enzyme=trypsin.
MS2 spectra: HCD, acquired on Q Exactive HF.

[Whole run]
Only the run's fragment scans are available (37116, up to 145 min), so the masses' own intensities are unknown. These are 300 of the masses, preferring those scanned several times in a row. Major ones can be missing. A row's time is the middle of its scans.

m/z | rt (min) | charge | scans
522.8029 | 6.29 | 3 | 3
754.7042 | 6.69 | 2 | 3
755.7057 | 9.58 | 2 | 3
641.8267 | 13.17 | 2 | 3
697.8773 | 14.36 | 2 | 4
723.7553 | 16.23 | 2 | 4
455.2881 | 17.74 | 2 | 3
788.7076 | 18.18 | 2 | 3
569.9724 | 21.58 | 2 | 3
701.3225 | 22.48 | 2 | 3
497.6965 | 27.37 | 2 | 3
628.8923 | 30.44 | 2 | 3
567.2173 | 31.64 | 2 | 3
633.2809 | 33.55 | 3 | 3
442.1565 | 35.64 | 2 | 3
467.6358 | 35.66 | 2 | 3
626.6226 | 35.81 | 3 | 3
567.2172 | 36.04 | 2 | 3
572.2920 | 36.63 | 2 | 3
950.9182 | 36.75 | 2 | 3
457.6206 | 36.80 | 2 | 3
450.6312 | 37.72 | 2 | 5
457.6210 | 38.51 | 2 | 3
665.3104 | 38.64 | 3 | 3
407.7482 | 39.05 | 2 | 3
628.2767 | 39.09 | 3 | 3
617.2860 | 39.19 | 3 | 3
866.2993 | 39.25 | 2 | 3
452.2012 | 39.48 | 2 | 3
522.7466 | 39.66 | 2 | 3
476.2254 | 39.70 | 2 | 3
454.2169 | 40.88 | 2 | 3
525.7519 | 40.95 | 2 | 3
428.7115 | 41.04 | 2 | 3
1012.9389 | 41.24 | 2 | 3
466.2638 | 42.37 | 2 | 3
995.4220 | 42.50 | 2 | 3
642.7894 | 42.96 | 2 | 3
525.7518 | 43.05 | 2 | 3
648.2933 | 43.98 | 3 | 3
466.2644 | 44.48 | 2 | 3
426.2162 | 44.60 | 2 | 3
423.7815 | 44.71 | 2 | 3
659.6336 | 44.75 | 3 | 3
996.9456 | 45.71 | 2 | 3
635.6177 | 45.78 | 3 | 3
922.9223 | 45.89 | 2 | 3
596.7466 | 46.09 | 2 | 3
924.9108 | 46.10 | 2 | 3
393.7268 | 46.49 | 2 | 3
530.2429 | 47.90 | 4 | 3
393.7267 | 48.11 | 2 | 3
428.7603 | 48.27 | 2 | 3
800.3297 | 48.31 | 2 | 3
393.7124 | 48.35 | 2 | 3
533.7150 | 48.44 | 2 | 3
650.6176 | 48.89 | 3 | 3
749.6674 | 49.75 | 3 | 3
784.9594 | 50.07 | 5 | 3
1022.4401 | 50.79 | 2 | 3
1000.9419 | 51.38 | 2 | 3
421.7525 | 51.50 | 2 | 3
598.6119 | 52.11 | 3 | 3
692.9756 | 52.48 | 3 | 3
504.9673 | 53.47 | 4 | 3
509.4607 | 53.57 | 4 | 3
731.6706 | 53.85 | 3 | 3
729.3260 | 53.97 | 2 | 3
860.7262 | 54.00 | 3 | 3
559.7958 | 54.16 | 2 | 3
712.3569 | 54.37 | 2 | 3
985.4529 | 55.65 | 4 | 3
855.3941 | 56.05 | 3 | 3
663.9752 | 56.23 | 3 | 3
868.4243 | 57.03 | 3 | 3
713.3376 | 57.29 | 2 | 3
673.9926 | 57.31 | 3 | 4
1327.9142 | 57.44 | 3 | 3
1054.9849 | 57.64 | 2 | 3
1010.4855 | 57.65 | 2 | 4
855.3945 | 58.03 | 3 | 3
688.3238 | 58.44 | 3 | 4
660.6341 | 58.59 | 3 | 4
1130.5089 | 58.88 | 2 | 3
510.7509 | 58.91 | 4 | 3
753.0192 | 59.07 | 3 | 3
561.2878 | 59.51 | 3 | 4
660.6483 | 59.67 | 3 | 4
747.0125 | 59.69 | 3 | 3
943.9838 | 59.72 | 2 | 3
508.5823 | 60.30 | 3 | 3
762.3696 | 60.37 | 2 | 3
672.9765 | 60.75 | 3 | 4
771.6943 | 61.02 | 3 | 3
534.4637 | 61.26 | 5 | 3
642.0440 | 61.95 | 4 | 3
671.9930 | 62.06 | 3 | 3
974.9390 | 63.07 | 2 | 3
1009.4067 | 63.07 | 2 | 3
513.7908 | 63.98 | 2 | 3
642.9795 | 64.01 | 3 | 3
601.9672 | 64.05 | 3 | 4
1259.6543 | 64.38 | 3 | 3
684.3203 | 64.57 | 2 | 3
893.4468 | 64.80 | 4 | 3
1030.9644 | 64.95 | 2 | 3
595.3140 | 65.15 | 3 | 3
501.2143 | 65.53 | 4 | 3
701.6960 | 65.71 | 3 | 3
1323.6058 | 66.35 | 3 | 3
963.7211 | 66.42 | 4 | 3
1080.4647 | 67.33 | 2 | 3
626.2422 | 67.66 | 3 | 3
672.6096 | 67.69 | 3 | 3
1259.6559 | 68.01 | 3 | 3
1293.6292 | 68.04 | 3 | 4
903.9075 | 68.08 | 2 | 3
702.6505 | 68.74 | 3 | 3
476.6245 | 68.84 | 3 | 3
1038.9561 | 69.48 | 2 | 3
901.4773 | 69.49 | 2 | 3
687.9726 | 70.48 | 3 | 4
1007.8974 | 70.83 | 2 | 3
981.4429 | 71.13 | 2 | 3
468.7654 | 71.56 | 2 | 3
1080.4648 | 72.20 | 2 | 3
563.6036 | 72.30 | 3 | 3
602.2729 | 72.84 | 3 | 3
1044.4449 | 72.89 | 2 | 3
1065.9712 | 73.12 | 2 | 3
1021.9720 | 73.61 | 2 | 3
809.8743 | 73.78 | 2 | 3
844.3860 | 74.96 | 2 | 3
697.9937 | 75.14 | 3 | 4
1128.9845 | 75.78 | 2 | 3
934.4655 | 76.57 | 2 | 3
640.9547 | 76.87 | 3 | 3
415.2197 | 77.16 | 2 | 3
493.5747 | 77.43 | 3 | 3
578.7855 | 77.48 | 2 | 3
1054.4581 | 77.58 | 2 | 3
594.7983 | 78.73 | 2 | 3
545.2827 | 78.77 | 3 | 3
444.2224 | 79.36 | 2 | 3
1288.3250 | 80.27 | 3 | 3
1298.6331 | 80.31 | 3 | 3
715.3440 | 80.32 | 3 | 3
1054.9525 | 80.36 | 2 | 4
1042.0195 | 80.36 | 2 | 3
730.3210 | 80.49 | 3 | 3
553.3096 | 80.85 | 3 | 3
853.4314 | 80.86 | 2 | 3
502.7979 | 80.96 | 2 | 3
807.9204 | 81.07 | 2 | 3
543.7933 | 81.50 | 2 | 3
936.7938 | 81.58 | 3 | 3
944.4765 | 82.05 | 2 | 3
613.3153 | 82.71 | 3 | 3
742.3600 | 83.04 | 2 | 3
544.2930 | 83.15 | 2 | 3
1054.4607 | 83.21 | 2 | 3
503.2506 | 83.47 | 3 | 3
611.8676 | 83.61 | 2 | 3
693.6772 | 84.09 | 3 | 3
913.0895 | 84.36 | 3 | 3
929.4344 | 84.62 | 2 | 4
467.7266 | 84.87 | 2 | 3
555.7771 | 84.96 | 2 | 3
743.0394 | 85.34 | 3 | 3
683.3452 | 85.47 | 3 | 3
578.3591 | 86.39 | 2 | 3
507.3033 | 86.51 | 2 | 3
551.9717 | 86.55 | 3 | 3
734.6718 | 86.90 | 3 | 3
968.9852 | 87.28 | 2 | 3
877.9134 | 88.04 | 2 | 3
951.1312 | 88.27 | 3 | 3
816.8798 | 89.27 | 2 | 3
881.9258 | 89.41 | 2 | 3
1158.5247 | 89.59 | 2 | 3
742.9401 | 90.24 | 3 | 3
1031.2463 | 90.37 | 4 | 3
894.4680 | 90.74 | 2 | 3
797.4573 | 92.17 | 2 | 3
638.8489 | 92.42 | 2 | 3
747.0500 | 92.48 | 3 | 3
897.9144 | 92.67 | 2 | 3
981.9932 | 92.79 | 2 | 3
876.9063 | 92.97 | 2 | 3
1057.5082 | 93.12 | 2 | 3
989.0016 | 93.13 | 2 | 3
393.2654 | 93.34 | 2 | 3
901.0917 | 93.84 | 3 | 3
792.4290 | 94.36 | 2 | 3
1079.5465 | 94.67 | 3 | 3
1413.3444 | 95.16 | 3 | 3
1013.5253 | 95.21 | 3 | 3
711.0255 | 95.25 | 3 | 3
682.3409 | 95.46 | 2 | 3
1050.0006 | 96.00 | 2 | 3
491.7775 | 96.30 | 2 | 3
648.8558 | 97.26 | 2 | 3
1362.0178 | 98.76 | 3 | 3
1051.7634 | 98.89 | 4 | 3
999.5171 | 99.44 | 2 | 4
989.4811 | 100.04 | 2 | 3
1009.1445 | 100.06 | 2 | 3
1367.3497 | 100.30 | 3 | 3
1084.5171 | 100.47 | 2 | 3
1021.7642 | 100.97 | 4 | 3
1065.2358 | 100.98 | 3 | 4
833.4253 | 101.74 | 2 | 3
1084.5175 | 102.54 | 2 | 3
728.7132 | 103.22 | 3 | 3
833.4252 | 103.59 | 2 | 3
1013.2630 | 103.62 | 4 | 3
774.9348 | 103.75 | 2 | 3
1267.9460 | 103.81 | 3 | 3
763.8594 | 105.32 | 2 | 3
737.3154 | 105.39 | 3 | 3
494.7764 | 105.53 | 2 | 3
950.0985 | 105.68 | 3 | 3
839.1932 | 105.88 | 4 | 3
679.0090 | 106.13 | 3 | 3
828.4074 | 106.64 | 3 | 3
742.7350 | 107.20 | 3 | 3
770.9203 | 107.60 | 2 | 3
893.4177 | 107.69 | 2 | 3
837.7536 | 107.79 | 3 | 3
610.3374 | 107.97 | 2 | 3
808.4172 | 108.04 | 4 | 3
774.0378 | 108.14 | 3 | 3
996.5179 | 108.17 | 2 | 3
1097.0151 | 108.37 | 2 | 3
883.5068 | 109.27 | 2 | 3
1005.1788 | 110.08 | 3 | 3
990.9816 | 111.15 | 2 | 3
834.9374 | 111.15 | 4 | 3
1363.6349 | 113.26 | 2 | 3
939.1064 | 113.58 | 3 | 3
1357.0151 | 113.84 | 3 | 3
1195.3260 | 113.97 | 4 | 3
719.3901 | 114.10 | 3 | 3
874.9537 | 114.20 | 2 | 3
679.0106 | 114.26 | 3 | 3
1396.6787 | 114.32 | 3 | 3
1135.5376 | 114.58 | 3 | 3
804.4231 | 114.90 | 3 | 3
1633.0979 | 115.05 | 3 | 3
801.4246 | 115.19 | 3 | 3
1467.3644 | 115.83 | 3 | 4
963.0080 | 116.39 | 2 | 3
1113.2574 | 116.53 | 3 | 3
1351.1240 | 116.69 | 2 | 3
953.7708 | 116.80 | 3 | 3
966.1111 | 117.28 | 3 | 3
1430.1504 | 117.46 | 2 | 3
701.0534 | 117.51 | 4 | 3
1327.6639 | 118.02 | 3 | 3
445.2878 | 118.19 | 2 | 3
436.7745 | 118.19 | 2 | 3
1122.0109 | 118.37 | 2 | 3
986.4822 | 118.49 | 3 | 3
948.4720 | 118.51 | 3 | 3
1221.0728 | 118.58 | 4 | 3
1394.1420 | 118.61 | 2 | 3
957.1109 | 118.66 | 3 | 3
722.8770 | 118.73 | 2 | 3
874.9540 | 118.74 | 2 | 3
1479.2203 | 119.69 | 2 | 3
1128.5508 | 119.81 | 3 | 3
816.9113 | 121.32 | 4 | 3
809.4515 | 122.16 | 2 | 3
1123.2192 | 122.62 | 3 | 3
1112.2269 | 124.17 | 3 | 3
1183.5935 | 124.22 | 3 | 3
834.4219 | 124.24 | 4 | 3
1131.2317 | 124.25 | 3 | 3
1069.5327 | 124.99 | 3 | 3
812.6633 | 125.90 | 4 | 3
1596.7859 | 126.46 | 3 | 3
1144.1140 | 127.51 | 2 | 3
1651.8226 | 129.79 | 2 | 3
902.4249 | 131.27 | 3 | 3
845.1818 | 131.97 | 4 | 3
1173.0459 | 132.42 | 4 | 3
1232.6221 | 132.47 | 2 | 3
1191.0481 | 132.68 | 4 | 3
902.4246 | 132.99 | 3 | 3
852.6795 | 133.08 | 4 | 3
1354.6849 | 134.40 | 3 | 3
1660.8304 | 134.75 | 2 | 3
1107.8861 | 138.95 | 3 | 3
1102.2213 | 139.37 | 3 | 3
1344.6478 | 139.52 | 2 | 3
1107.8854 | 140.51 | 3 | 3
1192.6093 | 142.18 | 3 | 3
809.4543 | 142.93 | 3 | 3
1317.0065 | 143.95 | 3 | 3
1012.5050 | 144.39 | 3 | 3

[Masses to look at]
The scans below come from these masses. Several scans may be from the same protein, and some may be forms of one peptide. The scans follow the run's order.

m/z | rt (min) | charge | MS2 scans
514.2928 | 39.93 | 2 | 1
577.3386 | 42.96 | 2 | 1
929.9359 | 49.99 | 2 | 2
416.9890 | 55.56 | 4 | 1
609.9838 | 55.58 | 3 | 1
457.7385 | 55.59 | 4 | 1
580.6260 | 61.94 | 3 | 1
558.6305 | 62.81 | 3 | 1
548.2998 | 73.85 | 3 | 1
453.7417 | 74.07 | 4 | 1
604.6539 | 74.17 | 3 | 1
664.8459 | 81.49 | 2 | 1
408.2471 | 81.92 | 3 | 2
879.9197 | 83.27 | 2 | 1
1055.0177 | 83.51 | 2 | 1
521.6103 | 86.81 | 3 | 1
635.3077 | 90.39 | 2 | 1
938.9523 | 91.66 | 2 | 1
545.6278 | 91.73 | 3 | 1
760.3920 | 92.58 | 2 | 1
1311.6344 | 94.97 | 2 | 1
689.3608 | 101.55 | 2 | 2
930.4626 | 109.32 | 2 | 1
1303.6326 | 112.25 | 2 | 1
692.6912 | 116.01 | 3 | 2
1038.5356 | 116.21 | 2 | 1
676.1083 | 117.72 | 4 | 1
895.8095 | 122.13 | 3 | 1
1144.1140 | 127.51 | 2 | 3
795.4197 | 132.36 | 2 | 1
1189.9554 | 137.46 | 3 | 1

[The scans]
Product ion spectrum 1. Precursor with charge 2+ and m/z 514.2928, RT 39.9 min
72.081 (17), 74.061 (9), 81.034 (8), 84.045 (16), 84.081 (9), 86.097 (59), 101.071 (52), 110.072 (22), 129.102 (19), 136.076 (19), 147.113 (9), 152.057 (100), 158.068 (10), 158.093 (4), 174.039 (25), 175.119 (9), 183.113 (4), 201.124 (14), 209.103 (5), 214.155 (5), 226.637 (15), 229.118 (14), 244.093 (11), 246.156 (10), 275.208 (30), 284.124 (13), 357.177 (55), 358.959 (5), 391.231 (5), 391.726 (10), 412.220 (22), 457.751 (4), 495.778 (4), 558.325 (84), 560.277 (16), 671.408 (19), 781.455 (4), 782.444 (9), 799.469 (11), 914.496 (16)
Candidate sequences: {"LDQLPADKK": "99%"}
What each peak is: y5 = 558.325; imm(L/I) = 86.097; b3 = 357.177; imm(Q) = 101.071; y2 = 275.208; internal PADK = 412.220; y6 = 671.408; y1-H2O = 129.102; y8 = 914.496; imm(Q-NH3) = 84.045; a2 = 201.124; b2 = 229.118; internal PAD = 284.124; y7 = 799.469; internal DQ = 244.093; y7-NH3²⁺ = 391.726; imm(K-NH3) = 84.081; y7-NH3 = 782.444; y1 = 147.113; y7-H2O²⁺ = 391.231; y8²⁺ = 457.751; y7-H2O = 781.455

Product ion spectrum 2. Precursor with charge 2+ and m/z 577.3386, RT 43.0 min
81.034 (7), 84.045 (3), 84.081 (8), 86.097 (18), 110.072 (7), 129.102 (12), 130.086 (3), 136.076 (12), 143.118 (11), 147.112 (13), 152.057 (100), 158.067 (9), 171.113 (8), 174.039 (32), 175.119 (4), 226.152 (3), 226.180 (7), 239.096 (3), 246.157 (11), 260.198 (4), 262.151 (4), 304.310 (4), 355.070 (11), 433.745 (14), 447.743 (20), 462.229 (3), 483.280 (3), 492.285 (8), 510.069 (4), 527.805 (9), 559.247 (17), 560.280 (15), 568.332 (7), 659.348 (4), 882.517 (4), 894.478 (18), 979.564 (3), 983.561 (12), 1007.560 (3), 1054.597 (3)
Candidate sequences: {"VATSLREHIK": "99%"}
What each peak is: b8²⁺ = 447.743; b8 = 894.478; imm(L/I) = 86.097; y1 = 147.112; y1-H2O = 129.102; y8 = 983.561; a2 = 143.118; y9²⁺ = 527.805; y8²⁺ = 492.285; imm(K-NH3) = 84.081; b2 = 171.113; prec-H2O²⁺ = 568.332; imm(H) = 110.072; y2 = 260.198; y7 = 882.517; b9 = 1007.560; y1-NH3 = 130.086; a9 = 979.564; y8-H2O²⁺ = 483.280; y9 = 1054.597; imm(E-H2O) = 84.045

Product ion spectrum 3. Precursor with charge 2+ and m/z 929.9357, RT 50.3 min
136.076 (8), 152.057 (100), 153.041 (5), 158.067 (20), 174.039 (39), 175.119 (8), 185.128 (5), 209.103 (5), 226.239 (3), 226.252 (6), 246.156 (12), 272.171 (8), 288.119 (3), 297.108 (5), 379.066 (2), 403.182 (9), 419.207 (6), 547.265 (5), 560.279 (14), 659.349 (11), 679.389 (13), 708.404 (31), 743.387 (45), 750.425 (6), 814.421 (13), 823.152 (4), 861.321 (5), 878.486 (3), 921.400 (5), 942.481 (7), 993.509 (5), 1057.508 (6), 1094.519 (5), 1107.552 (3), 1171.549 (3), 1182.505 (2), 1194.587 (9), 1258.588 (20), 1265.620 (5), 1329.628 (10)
Candidate sequences: {"LAESEASNDQAPVQM[+15.9949]PR": "99%"}
What each peak is: y6 = 743.387; y11 = 1258.588; y7 = 814.421; y6-CH4SO = 679.389; y12 = 1329.628; y11-CH4SO = 1194.587; y2 = 272.171; y1 = 175.119; y8 = 942.481; y3 = 419.207; y9 = 1057.508; y7-CH4SO = 750.425; y9-CH4SO = 993.509; y12-CH4SO = 1265.620; y4 = 547.265; b2 = 185.128; y10-CH4SO = 1107.552; y8-CH4SO = 878.486; internal AES = 288.119; y10 = 1171.549

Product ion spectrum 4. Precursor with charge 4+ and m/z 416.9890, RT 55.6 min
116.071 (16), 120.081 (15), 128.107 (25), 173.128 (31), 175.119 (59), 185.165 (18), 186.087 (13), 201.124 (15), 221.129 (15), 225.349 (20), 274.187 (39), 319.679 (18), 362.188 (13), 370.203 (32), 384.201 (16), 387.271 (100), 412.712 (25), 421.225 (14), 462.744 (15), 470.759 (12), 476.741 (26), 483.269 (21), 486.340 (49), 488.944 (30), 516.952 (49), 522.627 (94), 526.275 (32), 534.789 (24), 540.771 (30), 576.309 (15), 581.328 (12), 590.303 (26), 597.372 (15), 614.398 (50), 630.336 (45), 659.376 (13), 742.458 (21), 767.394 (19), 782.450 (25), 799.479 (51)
Candidate sequences: {"VTFRPQHGQQVLVR": "99%"}
What each peak is: y3 = 387.271; y13³⁺ = 522.627; y1 = 175.119; y7 = 799.479; y5 = 614.398; y4 = 486.340; y2 = 274.187; b9²⁺ = 526.275; a2 = 173.128; y12³⁺ = 488.944; b10²⁺ = 590.303; y7-NH3 = 782.450; y6 = 742.458; imm(F) = 120.081; b2 = 201.124; y5-NH3 = 597.372; y11²⁺ = 659.376; internal GQ = 186.087; y10²⁺ = 581.328

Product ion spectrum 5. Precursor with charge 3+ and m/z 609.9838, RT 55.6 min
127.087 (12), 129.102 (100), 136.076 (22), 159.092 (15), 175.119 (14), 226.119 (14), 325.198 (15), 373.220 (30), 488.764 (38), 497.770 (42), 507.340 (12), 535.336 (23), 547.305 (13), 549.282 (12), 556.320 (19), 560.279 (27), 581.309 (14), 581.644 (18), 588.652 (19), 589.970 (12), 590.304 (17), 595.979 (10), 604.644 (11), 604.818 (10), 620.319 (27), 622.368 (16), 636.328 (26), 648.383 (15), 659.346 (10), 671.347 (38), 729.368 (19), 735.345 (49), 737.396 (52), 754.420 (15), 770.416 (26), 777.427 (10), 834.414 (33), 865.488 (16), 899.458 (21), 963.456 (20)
Candidate sequences: {"RPAPISDKEVDAIM[+15.9949]NR": "99%"}
What each peak is: b7 = 737.396; y6 = 735.345; b9²⁺ = 497.770; y6-CH4SO = 671.347; b9-H2O²⁺ = 488.764; y7 = 834.414; y5 = 620.319; y7-CH4SO = 770.416; b5 = 535.336; y8-CH4SO = 899.458; y8 = 963.456; y5-CH4SO = 556.320; prec-CH4SO³⁺ = 588.652; b8 = 865.488; b6 = 622.368; b3 = 325.198; y1 = 175.119; b10²⁺ = 547.305; a5 = 507.340; y4 = 549.282; b11²⁺ = 604.818

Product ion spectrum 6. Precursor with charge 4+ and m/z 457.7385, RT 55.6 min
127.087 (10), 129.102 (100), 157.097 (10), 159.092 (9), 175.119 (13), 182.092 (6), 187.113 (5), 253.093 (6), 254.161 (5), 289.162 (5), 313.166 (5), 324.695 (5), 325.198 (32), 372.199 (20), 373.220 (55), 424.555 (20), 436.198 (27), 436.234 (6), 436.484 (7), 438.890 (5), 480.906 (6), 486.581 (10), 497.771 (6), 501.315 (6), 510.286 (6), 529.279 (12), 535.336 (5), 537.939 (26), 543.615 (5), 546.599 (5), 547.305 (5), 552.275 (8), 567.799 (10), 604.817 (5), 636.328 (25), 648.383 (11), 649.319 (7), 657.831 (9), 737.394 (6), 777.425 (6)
Same neutral mass as scan 5, in a different charge state and at about the same time. Shared peaks include scan 5's b3, b5, b7, b9²⁺, b10²⁺, b11²⁺ and y1.
Candidate sequences: {"RPAPISDKEVDAIM[+15.9949]NR": "99%"}
What each peak is: b3 = 325.198; y3 = 436.198; y3-CH4SO = 372.199; y1 = 175.119; b9²⁺ = 497.771; b7 = 737.394; b5 = 535.336; b10²⁺ = 547.305; b11²⁺ = 604.817; b2 = 254.161; y2 = 289.162

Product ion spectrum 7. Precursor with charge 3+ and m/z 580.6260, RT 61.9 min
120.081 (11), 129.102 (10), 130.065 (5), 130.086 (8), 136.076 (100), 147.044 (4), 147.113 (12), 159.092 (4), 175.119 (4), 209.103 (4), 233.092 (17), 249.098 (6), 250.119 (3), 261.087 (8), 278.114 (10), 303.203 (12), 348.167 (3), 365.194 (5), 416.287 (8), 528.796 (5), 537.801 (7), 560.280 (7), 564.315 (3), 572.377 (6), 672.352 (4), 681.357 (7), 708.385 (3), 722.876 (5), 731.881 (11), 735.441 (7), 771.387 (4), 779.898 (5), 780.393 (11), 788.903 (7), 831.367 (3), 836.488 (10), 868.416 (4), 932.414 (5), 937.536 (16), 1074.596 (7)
Candidate sequences: {"YNTSEAHTTYGVIGVK": "99%"}
What each peak is: imm(Y) = 136.076; y9 = 937.536; y1 = 147.113; y3 = 303.203; y15-NH3²⁺ = 780.393; y14²⁺ = 731.881; b2 = 278.114; y1-H2O = 129.102; y8 = 836.488; y4 = 416.287; y1-NH3 = 130.086; b2-NH3 = 261.087; y10 = 1074.596; y15²⁺ = 788.903; y7 = 735.441; y13²⁺ = 681.357; y10²⁺ = 537.801; y6 = 572.377; y10-H2O²⁺ = 528.796; y14-H2O²⁺ = 722.876; y15-H2O²⁺ = 779.898; internal AH = 209.103; y13-H2O²⁺ = 672.352; a2 = 250.119; y11-H2O²⁺ = 564.315

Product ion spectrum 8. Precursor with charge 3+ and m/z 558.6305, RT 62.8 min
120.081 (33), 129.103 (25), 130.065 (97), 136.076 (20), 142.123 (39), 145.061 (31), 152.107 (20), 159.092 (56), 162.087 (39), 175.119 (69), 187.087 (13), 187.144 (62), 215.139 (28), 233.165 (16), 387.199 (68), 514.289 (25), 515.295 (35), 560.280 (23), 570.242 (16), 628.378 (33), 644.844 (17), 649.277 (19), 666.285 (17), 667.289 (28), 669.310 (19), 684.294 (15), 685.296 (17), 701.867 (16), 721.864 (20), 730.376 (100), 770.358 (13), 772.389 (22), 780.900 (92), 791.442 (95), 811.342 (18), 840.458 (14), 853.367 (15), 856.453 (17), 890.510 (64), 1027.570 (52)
Candidate sequences: {"LTGNNFHVYLKPDR": "99%"}
What each peak is: y12²⁺ = 730.376; y6 = 791.442; y13²⁺ = 780.900; y1 = 175.119; y3 = 387.199; y7 = 890.510; a2 = 187.144; y8 = 1027.570; y4 = 515.295; imm(F) = 120.081; y5 = 628.378; b2 = 215.139; y8²⁺ = 514.289; y13-NH3²⁺ = 772.389; y12-NH3²⁺ = 721.864; imm(Y) = 136.076; y10²⁺ = 644.844; y11²⁺ = 701.867

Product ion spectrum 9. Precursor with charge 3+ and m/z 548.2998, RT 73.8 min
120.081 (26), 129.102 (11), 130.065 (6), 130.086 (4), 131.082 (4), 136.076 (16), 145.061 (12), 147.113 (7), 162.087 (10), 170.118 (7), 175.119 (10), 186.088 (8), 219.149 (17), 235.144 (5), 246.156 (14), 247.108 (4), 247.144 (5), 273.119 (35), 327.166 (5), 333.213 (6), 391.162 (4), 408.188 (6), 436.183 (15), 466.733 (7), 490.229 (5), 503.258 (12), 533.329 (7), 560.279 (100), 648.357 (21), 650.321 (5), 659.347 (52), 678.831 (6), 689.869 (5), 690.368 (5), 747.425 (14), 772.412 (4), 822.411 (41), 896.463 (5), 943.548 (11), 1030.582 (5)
Candidate sequences: unknown

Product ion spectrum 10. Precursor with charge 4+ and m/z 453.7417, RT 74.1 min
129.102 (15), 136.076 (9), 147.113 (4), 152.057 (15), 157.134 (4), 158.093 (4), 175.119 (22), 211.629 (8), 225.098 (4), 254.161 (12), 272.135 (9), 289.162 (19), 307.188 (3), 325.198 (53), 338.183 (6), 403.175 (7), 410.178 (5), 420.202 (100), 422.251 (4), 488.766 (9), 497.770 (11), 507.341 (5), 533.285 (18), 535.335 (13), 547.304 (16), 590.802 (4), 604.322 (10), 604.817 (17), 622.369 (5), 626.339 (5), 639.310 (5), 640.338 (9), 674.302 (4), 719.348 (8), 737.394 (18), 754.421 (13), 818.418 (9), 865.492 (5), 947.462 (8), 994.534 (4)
Against scan 6, this peptide measures about 15.99 Da lighter. The peaks in common include scan 6's b3, b5, b7, b9²⁺, b10²⁺, b11²⁺, y1 and y2. Shifted by that mass: scan 6's y3 to 420.202.
Candidate sequences: {"RPAPISDKEVDAIMNR": "99%"}
What each peak is: y3 = 420.202; b3 = 325.198; y1 = 175.119; y2 = 289.162; y4 = 533.285; b7 = 737.394; b11²⁺ = 604.817; b10²⁺ = 547.304; b5 = 535.335; b2 = 254.161; b9²⁺ = 497.770; y5 = 604.322; y7 = 818.418; y2-NH3 = 272.135; b12²⁺ = 640.338; b9-H2O²⁺ = 488.766; y6 = 719.348; b4²⁺ = 211.629; y8 = 947.462; y3-NH3 = 403.175; y11²⁺ = 639.310; b8 = 865.492; b6 = 622.369; a5 = 507.341; b4 = 422.251; b9 = 994.534; y1-NH3 = 158.093; b3-H2O = 307.188

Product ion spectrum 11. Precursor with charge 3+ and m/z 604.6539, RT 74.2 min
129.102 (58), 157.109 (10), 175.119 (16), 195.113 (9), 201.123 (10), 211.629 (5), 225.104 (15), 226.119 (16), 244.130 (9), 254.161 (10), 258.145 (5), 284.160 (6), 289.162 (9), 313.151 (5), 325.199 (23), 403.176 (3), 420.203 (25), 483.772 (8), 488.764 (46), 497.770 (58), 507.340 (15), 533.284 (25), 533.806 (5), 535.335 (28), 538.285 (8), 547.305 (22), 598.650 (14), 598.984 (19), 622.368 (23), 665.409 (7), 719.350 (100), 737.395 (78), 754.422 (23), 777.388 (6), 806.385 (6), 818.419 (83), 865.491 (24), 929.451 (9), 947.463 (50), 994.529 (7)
Same neutral mass as scan 10, at another charge and at about the same time. Shared peaks include scan 10's b10²⁺, y1, y2, y3, y4, y6, y7 and y8.
Candidate sequences: {"RPAPISDKEVDAIMNR": "99%"}
What each peak is: y6 = 719.350; y7 = 818.419; b7 = 737.395; b9²⁺ = 497.770; y8 = 947.463; b9-H2O²⁺ = 488.764; b5 = 535.335; y3 = 420.203; y4 = 533.284; b8 = 865.491; b3 = 325.199; b6 = 622.368; b10²⁺ = 547.305; prec-NH3³⁺ = 598.984; y1 = 175.119; a5 = 507.340; prec-H2O³⁺ = 598.650; y1-H2O = 157.109; b2 = 254.161; internal IS = 201.123; y2 = 289.162; internal DK = 244.130; y8-H2O = 929.451; y9²⁺ = 538.285; b9 = 994.529; internal KE = 258.145; b4²⁺ = 211.629; y3-NH3 = 403.176

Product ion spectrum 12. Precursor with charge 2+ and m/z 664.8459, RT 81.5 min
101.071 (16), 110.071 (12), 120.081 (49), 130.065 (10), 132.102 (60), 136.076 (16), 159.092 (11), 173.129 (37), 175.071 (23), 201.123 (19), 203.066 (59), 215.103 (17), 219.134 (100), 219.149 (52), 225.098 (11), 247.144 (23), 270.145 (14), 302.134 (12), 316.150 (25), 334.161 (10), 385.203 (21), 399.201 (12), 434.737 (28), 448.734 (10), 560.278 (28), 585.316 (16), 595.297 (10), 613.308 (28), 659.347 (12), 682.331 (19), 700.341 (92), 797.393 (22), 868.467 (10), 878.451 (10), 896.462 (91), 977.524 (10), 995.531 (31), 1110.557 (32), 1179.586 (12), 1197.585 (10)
Candidate sequences: {"VFQTHSPVVDSI": "99%"}
What each peak is: y2 = 219.134; b6 = 700.341; b8 = 896.462; y1 = 132.102; internal DS = 203.066; a2 = 219.149; imm(F) = 120.081; b10 = 1110.557; b9 = 995.531; b5 = 613.308; y3-H2O = 316.150; internal DS-CO = 175.071; b2 = 247.144; b7 = 797.393; y2-H2O = 201.123; b6-H2O = 682.331; internal VD = 215.103; a5 = 585.316; imm(Q) = 101.071; internal VDS = 302.134; b11-H2O = 1179.586; imm(H) = 110.071; b7²⁺ = 399.201; internal HS = 225.098; b8-H2O = 878.451; y3 = 334.161; b9-H2O = 977.524; a8 = 868.467; b5-H2O = 595.297; b8²⁺ = 448.734; b11 = 1197.585

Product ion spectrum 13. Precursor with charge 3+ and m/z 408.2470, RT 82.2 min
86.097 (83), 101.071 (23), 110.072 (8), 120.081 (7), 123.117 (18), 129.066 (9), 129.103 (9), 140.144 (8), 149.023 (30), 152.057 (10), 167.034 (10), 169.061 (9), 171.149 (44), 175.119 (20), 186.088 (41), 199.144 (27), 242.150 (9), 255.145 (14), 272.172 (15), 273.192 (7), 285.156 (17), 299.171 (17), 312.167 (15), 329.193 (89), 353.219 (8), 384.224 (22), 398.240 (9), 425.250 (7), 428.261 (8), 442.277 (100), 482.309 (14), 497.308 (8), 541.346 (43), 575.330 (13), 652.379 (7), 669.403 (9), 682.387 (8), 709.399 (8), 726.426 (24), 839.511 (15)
Candidate sequences: {"VVGQLGQVLGPR": "99%"}
What each peak is: y4 = 442.277; y3 = 329.193; imm(L/I) = 86.097; a2 = 171.149; y5 = 541.346; internal GQ = 186.088; b2 = 199.144; y7 = 726.426; imm(Q) = 101.071; b4 = 384.224; y1 = 175.119; internal VGQ = 285.156; internal GQL = 299.171; y2 = 272.172; y3-NH3 = 312.167; y8 = 839.511; y2-NH3 = 255.145; internal VGQL = 398.240; y6 = 669.403; internal QL = 242.150; b5 = 497.308; y7-NH3 = 709.399; b7 = 682.387; y4-NH3 = 425.250; y6-NH3 = 652.379

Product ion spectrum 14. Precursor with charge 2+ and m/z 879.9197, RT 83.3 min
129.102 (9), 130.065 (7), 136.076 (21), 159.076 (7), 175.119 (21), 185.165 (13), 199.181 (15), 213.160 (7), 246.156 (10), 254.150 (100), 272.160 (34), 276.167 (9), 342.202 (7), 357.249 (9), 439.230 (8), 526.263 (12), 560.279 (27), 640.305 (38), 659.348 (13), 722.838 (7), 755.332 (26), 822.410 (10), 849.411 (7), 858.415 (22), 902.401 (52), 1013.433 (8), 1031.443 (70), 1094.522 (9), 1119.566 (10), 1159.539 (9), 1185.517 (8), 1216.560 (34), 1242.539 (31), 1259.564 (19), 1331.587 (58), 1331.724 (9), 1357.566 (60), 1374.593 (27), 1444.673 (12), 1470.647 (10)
Candidate sequences: unidentified

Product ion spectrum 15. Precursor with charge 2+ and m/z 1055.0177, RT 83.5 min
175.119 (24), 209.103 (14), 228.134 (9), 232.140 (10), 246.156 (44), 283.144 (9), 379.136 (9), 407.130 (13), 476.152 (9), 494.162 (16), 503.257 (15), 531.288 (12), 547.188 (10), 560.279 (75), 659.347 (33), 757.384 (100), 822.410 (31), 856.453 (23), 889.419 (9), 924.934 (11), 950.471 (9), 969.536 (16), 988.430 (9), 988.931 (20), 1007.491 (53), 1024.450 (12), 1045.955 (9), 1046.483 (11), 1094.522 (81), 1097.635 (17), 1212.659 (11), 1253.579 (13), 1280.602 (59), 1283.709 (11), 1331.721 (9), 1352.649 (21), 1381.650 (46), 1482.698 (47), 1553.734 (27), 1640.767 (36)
Candidate sequences: {"YFQSDNAADKLVPEGIEGR": "99%"}
What each peak is: y7 = 757.384; y1 = 175.119; y8 = 856.453; b12 = 1352.649; y10 = 1097.635; y9 = 969.536; b11 = 1253.579; y5 = 531.288; y11 = 1212.659; y2 = 232.140; a2 = 283.144

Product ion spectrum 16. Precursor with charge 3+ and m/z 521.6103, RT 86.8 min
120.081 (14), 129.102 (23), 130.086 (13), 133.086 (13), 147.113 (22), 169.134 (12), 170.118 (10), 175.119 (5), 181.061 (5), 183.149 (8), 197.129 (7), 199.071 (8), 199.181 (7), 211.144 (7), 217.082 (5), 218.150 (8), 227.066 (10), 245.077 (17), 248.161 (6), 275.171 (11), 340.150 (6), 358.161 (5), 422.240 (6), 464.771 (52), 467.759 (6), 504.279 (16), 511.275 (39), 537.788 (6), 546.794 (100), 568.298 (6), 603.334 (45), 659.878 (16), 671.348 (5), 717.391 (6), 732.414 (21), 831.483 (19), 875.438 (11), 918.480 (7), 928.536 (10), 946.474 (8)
Candidate sequences: {"EDLLASGRGELFGAK": "99%"}
What each peak is: y11²⁺ = 546.794; y12²⁺ = 603.334; y10²⁺ = 511.275; y1-H2O = 129.102; y1 = 147.113; b2 = 245.077; y13²⁺ = 659.878; imm(F) = 120.081; y1-NH3 = 130.086; y3 = 275.171; b2-H2O = 227.066; y2 = 218.150; y9²⁺ = 467.759; b3-H2O = 340.150; y4 = 422.240; y14²⁺ = 717.391; y11-H2O²⁺ = 537.788; b3 = 358.161; a2 = 217.082

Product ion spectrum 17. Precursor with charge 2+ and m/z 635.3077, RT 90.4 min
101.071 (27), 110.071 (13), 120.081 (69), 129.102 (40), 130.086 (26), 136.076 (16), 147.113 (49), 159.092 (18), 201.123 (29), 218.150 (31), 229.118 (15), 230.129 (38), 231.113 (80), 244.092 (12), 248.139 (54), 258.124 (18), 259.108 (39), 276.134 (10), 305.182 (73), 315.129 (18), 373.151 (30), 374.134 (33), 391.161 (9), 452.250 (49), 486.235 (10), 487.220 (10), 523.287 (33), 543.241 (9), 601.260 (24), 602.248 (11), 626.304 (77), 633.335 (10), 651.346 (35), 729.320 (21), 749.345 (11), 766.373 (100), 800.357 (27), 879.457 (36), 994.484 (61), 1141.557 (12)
Candidate sequences: {"QFN[+0.9840]LDQAFSAK": "99%"}
What each peak is: y7 = 766.373; prec-H2O²⁺ = 626.304; y3 = 305.182; imm(F) = 120.081; y9 = 994.484; a2 = 248.139; y4 = 452.250; y1 = 147.113; y1-H2O = 129.102; b2-NH3 = 259.108; y8 = 879.457; y6 = 651.346; y5 = 523.287; b3-NH3 = 374.134; y2 = 218.150; b3-H2O = 373.151; y2-NH3 = 201.123; b7-H2O = 800.357; a1 = 101.071; y1-NH3 = 130.086; b5-H2O = 601.260; b6-H2O = 729.320; b2-H2O = 258.124; internal DQA = 315.129; internal N[+0.9840]L = 229.118; internal DQ = 244.092; y10 = 1141.557; y7-NH3 = 749.345; b5-NH3 = 602.248; b2 = 276.134; b4-H2O = 486.235; b4-NH3 = 487.220; y6-H2O = 633.335; b3 = 391.161

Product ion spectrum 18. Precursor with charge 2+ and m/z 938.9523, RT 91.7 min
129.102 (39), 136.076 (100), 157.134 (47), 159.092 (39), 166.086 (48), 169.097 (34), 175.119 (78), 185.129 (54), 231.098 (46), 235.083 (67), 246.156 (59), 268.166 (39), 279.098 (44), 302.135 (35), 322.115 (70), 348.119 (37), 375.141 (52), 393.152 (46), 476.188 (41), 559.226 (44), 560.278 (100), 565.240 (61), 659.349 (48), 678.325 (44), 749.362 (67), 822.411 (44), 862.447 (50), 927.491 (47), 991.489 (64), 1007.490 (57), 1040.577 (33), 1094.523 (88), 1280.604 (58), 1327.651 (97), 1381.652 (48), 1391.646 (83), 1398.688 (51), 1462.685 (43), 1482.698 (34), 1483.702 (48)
Candidate sequences: {"ALTEAN[+0.9840]GDIELAIENM[+15.9949]R": "95%"}
What each peak is: y12-CH4SO = 1327.651; y12 = 1391.646; y1 = 175.119; y6 = 749.362; y8 = 991.489; y4 = 565.240; b2 = 185.129; y13-CH4SO = 1398.688; y7 = 862.447; a2 = 157.134; y8-CH4SO = 927.491; y5 = 678.325; y13 = 1462.685; b3-H2O = 268.166; internal TEA = 302.135; y9-CH4SO = 1040.577

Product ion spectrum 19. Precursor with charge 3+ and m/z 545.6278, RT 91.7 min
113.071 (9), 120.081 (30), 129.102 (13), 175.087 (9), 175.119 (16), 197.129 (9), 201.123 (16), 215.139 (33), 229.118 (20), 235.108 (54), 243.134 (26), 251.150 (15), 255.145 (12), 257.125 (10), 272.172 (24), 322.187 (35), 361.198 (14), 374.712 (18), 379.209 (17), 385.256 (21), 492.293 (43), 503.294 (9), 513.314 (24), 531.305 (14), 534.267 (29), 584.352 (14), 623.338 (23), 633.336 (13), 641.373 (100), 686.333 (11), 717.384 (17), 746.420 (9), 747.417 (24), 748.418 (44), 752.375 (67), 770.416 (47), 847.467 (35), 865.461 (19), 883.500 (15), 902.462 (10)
Candidate sequences: no confident match

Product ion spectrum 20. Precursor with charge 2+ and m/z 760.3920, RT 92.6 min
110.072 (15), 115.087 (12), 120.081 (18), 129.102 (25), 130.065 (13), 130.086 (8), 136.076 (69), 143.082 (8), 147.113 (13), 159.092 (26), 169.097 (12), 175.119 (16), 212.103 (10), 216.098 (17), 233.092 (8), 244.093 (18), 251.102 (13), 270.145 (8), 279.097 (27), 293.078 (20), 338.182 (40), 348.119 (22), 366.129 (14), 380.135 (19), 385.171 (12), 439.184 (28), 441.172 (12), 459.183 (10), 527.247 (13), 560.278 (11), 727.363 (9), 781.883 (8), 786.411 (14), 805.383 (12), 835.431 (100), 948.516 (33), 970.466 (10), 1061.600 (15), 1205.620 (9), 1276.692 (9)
Candidate sequences: {"NENTLLPATLDYR": "99%"}
What each peak is: y7 = 835.431; imm(Y) = 136.076; y2 = 338.182; y8 = 948.516; internal DY = 279.097; b2 = 244.093; a2 = 216.098; y1 = 175.119; y9 = 1061.600; internal DY-CO = 251.102; internal PA = 169.097; b4-H2O = 441.172; b4 = 459.183; y11 = 1276.692; internal PAT = 270.145

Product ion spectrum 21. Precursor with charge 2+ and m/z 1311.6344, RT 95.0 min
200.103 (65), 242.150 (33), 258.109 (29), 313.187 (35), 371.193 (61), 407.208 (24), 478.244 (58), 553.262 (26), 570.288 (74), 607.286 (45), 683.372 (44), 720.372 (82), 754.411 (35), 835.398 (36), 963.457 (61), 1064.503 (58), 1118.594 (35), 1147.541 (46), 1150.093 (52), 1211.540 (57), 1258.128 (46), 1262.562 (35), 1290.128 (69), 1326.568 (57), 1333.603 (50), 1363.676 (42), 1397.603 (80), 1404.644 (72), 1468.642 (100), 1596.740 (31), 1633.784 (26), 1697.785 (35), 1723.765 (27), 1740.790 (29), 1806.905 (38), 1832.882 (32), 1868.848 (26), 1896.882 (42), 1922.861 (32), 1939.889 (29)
Candidate sequences: {"AQLQEIAQTK[+43.0058]AADM[+15.9949]TGADIEAMTR": "90%"}
What each peak is: y14 = 1468.642; y6 = 720.372; y13 = 1397.603; b5 = 570.288; y14-CH4SO = 1404.644; b2 = 200.103; internal LQE = 371.193; y9 = 963.457; y4 = 478.244; y10 = 1064.503; y12 = 1326.568; y11 = 1211.540; y13-CH4SO = 1333.603; y11-CH4SO = 1147.541; y5 = 607.286; b6 = 683.372; y7 = 835.398; b7 = 754.411; y12-CH4SO = 1262.562; b3 = 313.187; internal QL = 242.150; y18-NH3 = 1922.861; internal QE = 258.109; y18 = 1939.889; y16 = 1740.790; y16-NH3 = 1723.765; y17 = 1868.848; b5-NH3 = 553.262; y3 = 407.208

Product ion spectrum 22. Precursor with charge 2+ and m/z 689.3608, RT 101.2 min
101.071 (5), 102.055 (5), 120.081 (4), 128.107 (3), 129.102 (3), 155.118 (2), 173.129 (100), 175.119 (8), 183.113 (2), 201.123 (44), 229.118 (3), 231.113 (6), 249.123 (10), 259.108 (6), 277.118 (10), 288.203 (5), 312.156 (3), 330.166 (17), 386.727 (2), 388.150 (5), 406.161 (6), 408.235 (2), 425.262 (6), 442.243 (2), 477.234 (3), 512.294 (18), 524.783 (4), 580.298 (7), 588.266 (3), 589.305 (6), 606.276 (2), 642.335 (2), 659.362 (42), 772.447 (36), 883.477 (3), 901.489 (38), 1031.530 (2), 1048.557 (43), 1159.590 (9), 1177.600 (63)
Candidate sequences: {"TVEFEIFSHLR": "99%"}
What each peak is: a2 = 173.129; y9 = 1177.600; b2 = 201.123; y8 = 1048.557; y5 = 659.362; y7 = 901.489; y6 = 772.447; y4 = 512.294; b3 = 330.166; internal EF-CO = 249.123; internal EF = 277.118; y9-H2O = 1159.590; y1 = 175.119; y9-H2O²⁺ = 580.298; internal EF-H2O = 259.108; y3 = 425.262; internal EFE = 406.161; y9²⁺ = 589.305; y2 = 288.203; internal EFE-H2O = 388.150; imm(E) = 102.055; y8²⁺ = 524.783; imm(F) = 120.081; internal VE = 229.118; b4 = 477.234; b5-H2O = 588.266; y7-H2O = 883.477; b3-H2O = 312.156; b5 = 606.276; y5-NH3 = 642.335; b2-H2O = 183.113; y7-H2O²⁺ = 442.243; y6²⁺ = 386.727; y8-NH3 = 1031.530; y3-NH3 = 408.235

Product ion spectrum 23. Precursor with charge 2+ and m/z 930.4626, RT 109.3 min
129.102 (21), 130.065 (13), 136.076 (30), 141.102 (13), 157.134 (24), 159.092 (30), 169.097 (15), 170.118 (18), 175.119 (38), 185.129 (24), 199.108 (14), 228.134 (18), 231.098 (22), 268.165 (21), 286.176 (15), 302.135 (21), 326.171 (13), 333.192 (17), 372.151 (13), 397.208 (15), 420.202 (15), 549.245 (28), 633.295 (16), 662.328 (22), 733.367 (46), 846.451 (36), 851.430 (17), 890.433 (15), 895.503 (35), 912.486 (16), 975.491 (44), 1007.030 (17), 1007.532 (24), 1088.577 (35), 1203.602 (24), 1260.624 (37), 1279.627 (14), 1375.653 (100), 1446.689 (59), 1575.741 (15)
Candidate sequences: {"ALTEANGDIELAIENMR": "99%"}
What each peak is: y6 = 733.367; y8 = 975.491; y1 = 175.119; y11 = 1260.624; y7 = 846.451; y9 = 1088.577; y4 = 549.245; a2 = 157.134; b2 = 185.129; y10 = 1203.602; y5 = 662.328; internal TE = 231.098; b3-H2O = 268.165; internal TEA = 302.135; b3 = 286.176; y3 = 420.202; b4-H2O = 397.208; internal EANG = 372.151

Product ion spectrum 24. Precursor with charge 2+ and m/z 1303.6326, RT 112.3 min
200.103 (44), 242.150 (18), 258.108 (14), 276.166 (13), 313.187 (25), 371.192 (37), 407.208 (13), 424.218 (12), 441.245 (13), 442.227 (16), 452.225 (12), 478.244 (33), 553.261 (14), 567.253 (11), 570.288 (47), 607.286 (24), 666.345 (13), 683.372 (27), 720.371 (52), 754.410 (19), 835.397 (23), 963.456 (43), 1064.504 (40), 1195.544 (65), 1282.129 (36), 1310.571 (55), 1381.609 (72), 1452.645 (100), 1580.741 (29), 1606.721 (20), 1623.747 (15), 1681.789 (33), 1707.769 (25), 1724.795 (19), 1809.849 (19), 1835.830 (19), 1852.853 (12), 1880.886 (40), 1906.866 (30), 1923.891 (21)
Against scan 21, the neutral mass is about 16.00 Da lighter. Shared peaks include scan 21's b7, y3, y4, y5, y6, y7, y9 and y10. Shifted by that mass: that scan's y11 to 1195.544, y12 to 1310.571, y13 to 1381.609, y14 to 1452.645, y16 to 1724.795.
Candidate sequences: {"AQLQEIAQTK[+43.0058]AADMTGADIEAMTR": "90%"}
What each peak is: y14 = 1452.645; y13 = 1381.609; y11 = 1195.544; y12 = 1310.571; y6 = 720.371; b5 = 570.288; b2 = 200.103; y9 = 963.456; y10 = 1064.504; internal LQE = 371.192; y4 = 478.244; y18-NH3 = 1906.866; b6 = 683.372; y16-NH3 = 1707.769; b3 = 313.187; y5 = 607.286; y7 = 835.397; y18 = 1923.891; y15-NH3 = 1606.721; y16 = 1724.795; y17-NH3 = 1835.830; b7 = 754.410; internal QL = 242.150; internal QEIA = 442.227; y15 = 1623.747; internal QE = 258.108; b5-NH3 = 553.261; y2 = 276.166; b4 = 441.245; y3 = 407.208; b6-NH3 = 666.345; y17 = 1852.853; b4-NH3 = 424.218

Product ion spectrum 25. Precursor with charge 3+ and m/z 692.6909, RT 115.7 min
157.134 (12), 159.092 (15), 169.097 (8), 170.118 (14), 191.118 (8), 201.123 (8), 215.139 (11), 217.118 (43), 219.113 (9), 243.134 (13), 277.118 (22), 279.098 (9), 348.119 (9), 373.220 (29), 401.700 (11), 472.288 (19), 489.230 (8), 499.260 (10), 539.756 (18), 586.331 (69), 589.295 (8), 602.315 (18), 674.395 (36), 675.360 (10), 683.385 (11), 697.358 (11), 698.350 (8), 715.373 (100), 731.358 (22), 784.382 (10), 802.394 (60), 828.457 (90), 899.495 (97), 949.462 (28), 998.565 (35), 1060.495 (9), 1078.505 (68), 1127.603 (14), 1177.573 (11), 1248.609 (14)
Candidate sequences: {"SGKSELEAFEVALENVRPT": "99%"}
What each peak is: y6 = 715.373; y8 = 899.495; y7 = 828.457; y5 = 586.331; b10 = 1078.505; b8 = 802.394; y2 = 217.118; y9 = 998.565; y3 = 373.220; b9 = 949.462; b7 = 731.358; internal FE = 277.118; y4 = 472.288; b6 = 602.315; b10²⁺ = 539.756; b12 = 1248.609; y10 = 1127.603; internal EL = 243.134; b8²⁺ = 401.700; b11 = 1177.573; internal EL-CO = 215.139; y6-H2O = 697.358; internal ENVR = 499.260; b8-H2O = 784.382; b10-H2O = 1060.495; internal AF = 219.113; y6-NH3 = 698.350; b5 = 489.230; b11²⁺ = 589.295; internal AF-CO = 191.118

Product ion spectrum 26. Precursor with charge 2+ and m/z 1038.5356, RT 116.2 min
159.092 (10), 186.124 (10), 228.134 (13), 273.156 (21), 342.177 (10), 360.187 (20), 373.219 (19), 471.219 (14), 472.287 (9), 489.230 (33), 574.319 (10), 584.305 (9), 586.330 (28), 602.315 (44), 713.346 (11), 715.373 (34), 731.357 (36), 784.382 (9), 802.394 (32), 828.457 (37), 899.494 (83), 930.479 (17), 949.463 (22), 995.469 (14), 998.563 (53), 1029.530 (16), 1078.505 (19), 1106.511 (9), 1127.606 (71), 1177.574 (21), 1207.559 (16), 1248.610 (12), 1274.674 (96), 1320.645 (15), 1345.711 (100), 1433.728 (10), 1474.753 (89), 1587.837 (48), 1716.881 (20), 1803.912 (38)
The same neutral mass as scan 25, in a different charge state and at about the same time. Shared peaks include scan 25's y3, y4, y5, y6, y7, y8, y9 and y10.
Candidate sequences: {"SGKSELEAFEVALENVRPT": "99%"}
What each peak is: y12 = 1345.711; y11 = 1274.674; y13 = 1474.753; y8 = 899.494; y10 = 1127.606; y9 = 998.563; y14 = 1587.837; b6 = 602.315; y16 = 1803.912; y7 = 828.457; b7 = 731.357; y6 = 715.373; b5 = 489.230; b8 = 802.394; y5 = 586.330; b9 = 949.463; b3 = 273.156; b11 = 1177.574; y15 = 1716.881; b4 = 360.187; y3 = 373.219; b10 = 1078.505; b17²⁺ = 930.479; prec-H2O²⁺ = 1029.530; b5-H2O = 471.219; b12 = 1248.610; b7-H2O = 713.346; internal GK = 186.124; b4-H2O = 342.177; a6 = 574.319; b8-H2O = 784.382; b6-H2O = 584.305; y4 = 472.287

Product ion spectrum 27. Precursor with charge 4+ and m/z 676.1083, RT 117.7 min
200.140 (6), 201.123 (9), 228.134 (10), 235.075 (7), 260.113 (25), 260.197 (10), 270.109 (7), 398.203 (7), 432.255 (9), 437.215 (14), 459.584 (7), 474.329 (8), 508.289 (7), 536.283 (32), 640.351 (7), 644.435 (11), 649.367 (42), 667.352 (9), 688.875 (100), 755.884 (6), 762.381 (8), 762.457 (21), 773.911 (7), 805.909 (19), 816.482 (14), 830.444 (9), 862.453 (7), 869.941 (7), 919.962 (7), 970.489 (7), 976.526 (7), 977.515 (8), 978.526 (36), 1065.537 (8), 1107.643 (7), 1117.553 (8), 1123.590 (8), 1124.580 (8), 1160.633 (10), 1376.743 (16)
Candidate sequences: {"LDAHVLITDLSM[+15.9949]PGDKYGDGITLIK": "99%"}
What each peak is: y13²⁺ = 688.875; b6 = 649.367; b9 = 978.526; b5 = 536.283; b7 = 762.457; y15²⁺ = 805.909; y13 = 1376.743; y8 = 816.482; b4 = 437.215; y6 = 644.435; b11-H2O = 1160.633; y2 = 260.197; a2 = 201.123; b8²⁺ = 432.255; y4 = 474.329; y12²⁺ = 640.351; a5 = 508.289; y18²⁺ = 970.489; internal PGDK = 398.203; y17²⁺ = 919.962; y10 = 1107.643; internal PGD = 270.109; y13³⁺ = 459.584; y15-CH4SO²⁺ = 773.911; internal SM[+15.9949] = 235.075; y16²⁺ = 862.453

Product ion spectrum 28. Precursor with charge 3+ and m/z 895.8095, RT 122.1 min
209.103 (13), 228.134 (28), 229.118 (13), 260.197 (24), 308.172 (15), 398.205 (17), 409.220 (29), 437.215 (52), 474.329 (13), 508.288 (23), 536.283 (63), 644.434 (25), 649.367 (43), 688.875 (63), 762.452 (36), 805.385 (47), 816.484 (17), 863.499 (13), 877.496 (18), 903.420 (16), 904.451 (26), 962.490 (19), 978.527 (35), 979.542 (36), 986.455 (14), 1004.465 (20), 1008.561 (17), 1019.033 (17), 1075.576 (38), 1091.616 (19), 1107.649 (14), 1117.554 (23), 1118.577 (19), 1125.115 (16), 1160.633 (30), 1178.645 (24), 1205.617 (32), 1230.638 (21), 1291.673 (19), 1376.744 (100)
Compared with scan 27, the neutral mass is about 16.00 Da lighter. The peaks in common include scan 27's b9, y2, y4, y6, y8, y10, y13 and y13²⁺. Shifted by that mass, divided by the ion's charge: scan 27's y18²⁺ to 962.490.
Candidate sequences: {"LDAHVLITDLSMPGDKYGDGITLIK": "99%"}
What each peak is: y13 = 1376.744; b5 = 536.283; y13²⁺ = 688.875; b4 = 437.215; b6 = 649.367; y20²⁺ = 1075.576; y9 = 979.542; b7 = 762.452; b9 = 978.527; b11-H2O = 1160.633; a4 = 409.220; y6 = 644.434; b11 = 1178.645; y2 = 260.197; a5 = 508.288; y18²⁺ = 962.490; b10 = 1091.616; b12-H2O = 1291.673; internal PGDK = 398.205; y8 = 816.484; y19²⁺ = 1019.033; y21²⁺ = 1125.115; internal AHV = 308.172; y10 = 1107.649; b2 = 229.118; internal AH = 209.103; b8 = 863.499; y4 = 474.329

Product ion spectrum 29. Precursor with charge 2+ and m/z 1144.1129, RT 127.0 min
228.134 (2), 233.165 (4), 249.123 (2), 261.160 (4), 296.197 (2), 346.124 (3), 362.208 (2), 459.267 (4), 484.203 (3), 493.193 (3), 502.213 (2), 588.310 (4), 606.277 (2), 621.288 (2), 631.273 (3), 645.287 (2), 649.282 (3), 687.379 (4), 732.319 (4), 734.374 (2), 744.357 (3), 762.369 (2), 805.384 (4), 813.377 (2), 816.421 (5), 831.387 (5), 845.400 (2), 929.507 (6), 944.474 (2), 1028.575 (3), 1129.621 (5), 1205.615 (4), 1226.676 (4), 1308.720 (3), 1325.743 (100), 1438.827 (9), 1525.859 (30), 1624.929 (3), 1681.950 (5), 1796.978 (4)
Candidate sequences: {"IFTEDGVSIPVTVIEVEANRV": "99%"}
What each peak is: y12 = 1325.743; y14 = 1525.859; y13 = 1438.827; y8 = 929.507; y10 = 1129.621; y16 = 1681.950; b8-H2O = 831.387; y7 = 816.421; y5 = 588.310; y6 = 687.379; y4 = 459.267; b2 = 261.160; y17 = 1796.978; a2 = 233.165; internal FTED = 493.193; b7-H2O = 744.357; y15 = 1624.929; internal TED = 346.124; y12-NH3 = 1308.720; y9 = 1028.575; b6-H2O = 645.287; b5 = 606.277; b7 = 762.369; b9-H2O = 944.474; a7 = 734.374; internal FT = 249.123; b3 = 362.208

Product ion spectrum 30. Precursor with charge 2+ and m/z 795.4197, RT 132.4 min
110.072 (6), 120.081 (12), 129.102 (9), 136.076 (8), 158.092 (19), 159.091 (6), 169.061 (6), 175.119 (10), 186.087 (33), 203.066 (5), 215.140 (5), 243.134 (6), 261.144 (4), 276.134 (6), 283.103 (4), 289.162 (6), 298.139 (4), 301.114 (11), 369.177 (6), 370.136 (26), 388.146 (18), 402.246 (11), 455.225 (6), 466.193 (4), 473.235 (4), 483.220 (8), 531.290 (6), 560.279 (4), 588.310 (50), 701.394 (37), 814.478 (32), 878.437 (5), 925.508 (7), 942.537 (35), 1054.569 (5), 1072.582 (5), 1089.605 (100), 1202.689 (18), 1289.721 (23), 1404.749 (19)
Candidate sequences: {"NADSIFQLLGELNR": "99%"}
What each peak is: y9 = 1089.605; y5 = 588.310; y6 = 701.394; y8 = 942.537; b2 = 186.087; y7 = 814.478; b4-H2O = 370.136; y11 = 1289.721; y12 = 1404.749; a2 = 158.092; y10 = 1202.689; b4 = 388.146; imm(F) = 120.081; y3 = 402.246; b3 = 301.114; y1 = 175.119; b5-H2O = 483.220; y8-NH3 = 925.508; y4 = 531.290; internal EL = 243.134; y2 = 289.162; internal FQ = 276.134; b2-NH3 = 169.061; internal EL-CO = 215.140; internal DS = 203.066; y9-NH3 = 1072.582; b3-H2O = 283.103

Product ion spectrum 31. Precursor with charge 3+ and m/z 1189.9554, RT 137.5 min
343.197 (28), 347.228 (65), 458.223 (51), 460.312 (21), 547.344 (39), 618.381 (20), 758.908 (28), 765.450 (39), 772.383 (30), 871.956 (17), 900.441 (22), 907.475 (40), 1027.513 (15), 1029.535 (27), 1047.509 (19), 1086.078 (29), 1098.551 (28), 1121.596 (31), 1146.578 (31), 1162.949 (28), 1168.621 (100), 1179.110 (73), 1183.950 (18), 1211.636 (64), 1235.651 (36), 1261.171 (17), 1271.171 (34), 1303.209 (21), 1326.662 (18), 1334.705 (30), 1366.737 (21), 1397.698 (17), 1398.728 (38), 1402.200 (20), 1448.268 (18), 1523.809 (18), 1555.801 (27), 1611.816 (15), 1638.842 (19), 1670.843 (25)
Candidate sequences: no reliable match

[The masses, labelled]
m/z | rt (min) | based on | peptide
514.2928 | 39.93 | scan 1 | LDQLPADKK
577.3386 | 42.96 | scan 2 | VATSLREHIK
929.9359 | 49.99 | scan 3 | LAESEASNDQAPVQM[+15.9949]PR
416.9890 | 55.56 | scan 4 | VTFRPQHGQQVLVR
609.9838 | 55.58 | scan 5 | RPAPISDKEVDAIM[+15.9949]NR
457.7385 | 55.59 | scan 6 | RPAPISDKEVDAIM[+15.9949]NR
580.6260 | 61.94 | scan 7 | YNTSEAHTTYGVIGVK
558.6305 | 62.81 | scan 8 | LTGNNFHVYLKPDR
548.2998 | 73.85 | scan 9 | unknown
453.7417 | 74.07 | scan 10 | RPAPISDKEVDAIMNR
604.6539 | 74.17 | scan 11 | RPAPISDKEVDAIMNR
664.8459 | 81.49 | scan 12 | VFQTHSPVVDSI
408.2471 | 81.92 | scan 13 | VVGQLGQVLGPR
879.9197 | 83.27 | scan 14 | unknown
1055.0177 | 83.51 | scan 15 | YFQSDNAADKLVPEGIEGR
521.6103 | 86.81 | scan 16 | EDLLASGRGELFGAK
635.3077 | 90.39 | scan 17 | QFN[+0.9840]LDQAFSAK
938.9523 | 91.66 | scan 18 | ALTEAN[+0.9840]GDIELAIENM[+15.9949]R
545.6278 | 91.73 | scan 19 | unknown
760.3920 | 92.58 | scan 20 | NENTLLPATLDYR
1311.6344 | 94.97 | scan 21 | AQLQEIAQTK[+43.0058]AADM[+15.9949]TGADIEAMTR
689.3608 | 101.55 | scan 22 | TVEFEIFSHLR
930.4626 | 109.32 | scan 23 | ALTEANGDIELAIENMR
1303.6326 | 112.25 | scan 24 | AQLQEIAQTK[+43.0058]AADMTGADIEAMTR
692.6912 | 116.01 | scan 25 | SGKSELEAFEVALENVRPT
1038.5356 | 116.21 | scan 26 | SGKSELEAFEVALENVRPT
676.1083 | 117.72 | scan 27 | LDAHVLITDLSM[+15.9949]PGDKYGDGITLIK
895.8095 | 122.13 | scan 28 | LDAHVLITDLSMPGDKYGDGITLIK
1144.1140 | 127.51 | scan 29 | IFTEDGVSIPVTVIEVEANRV
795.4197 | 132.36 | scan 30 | NADSIFQLLGELNR
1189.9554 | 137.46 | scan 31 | unknown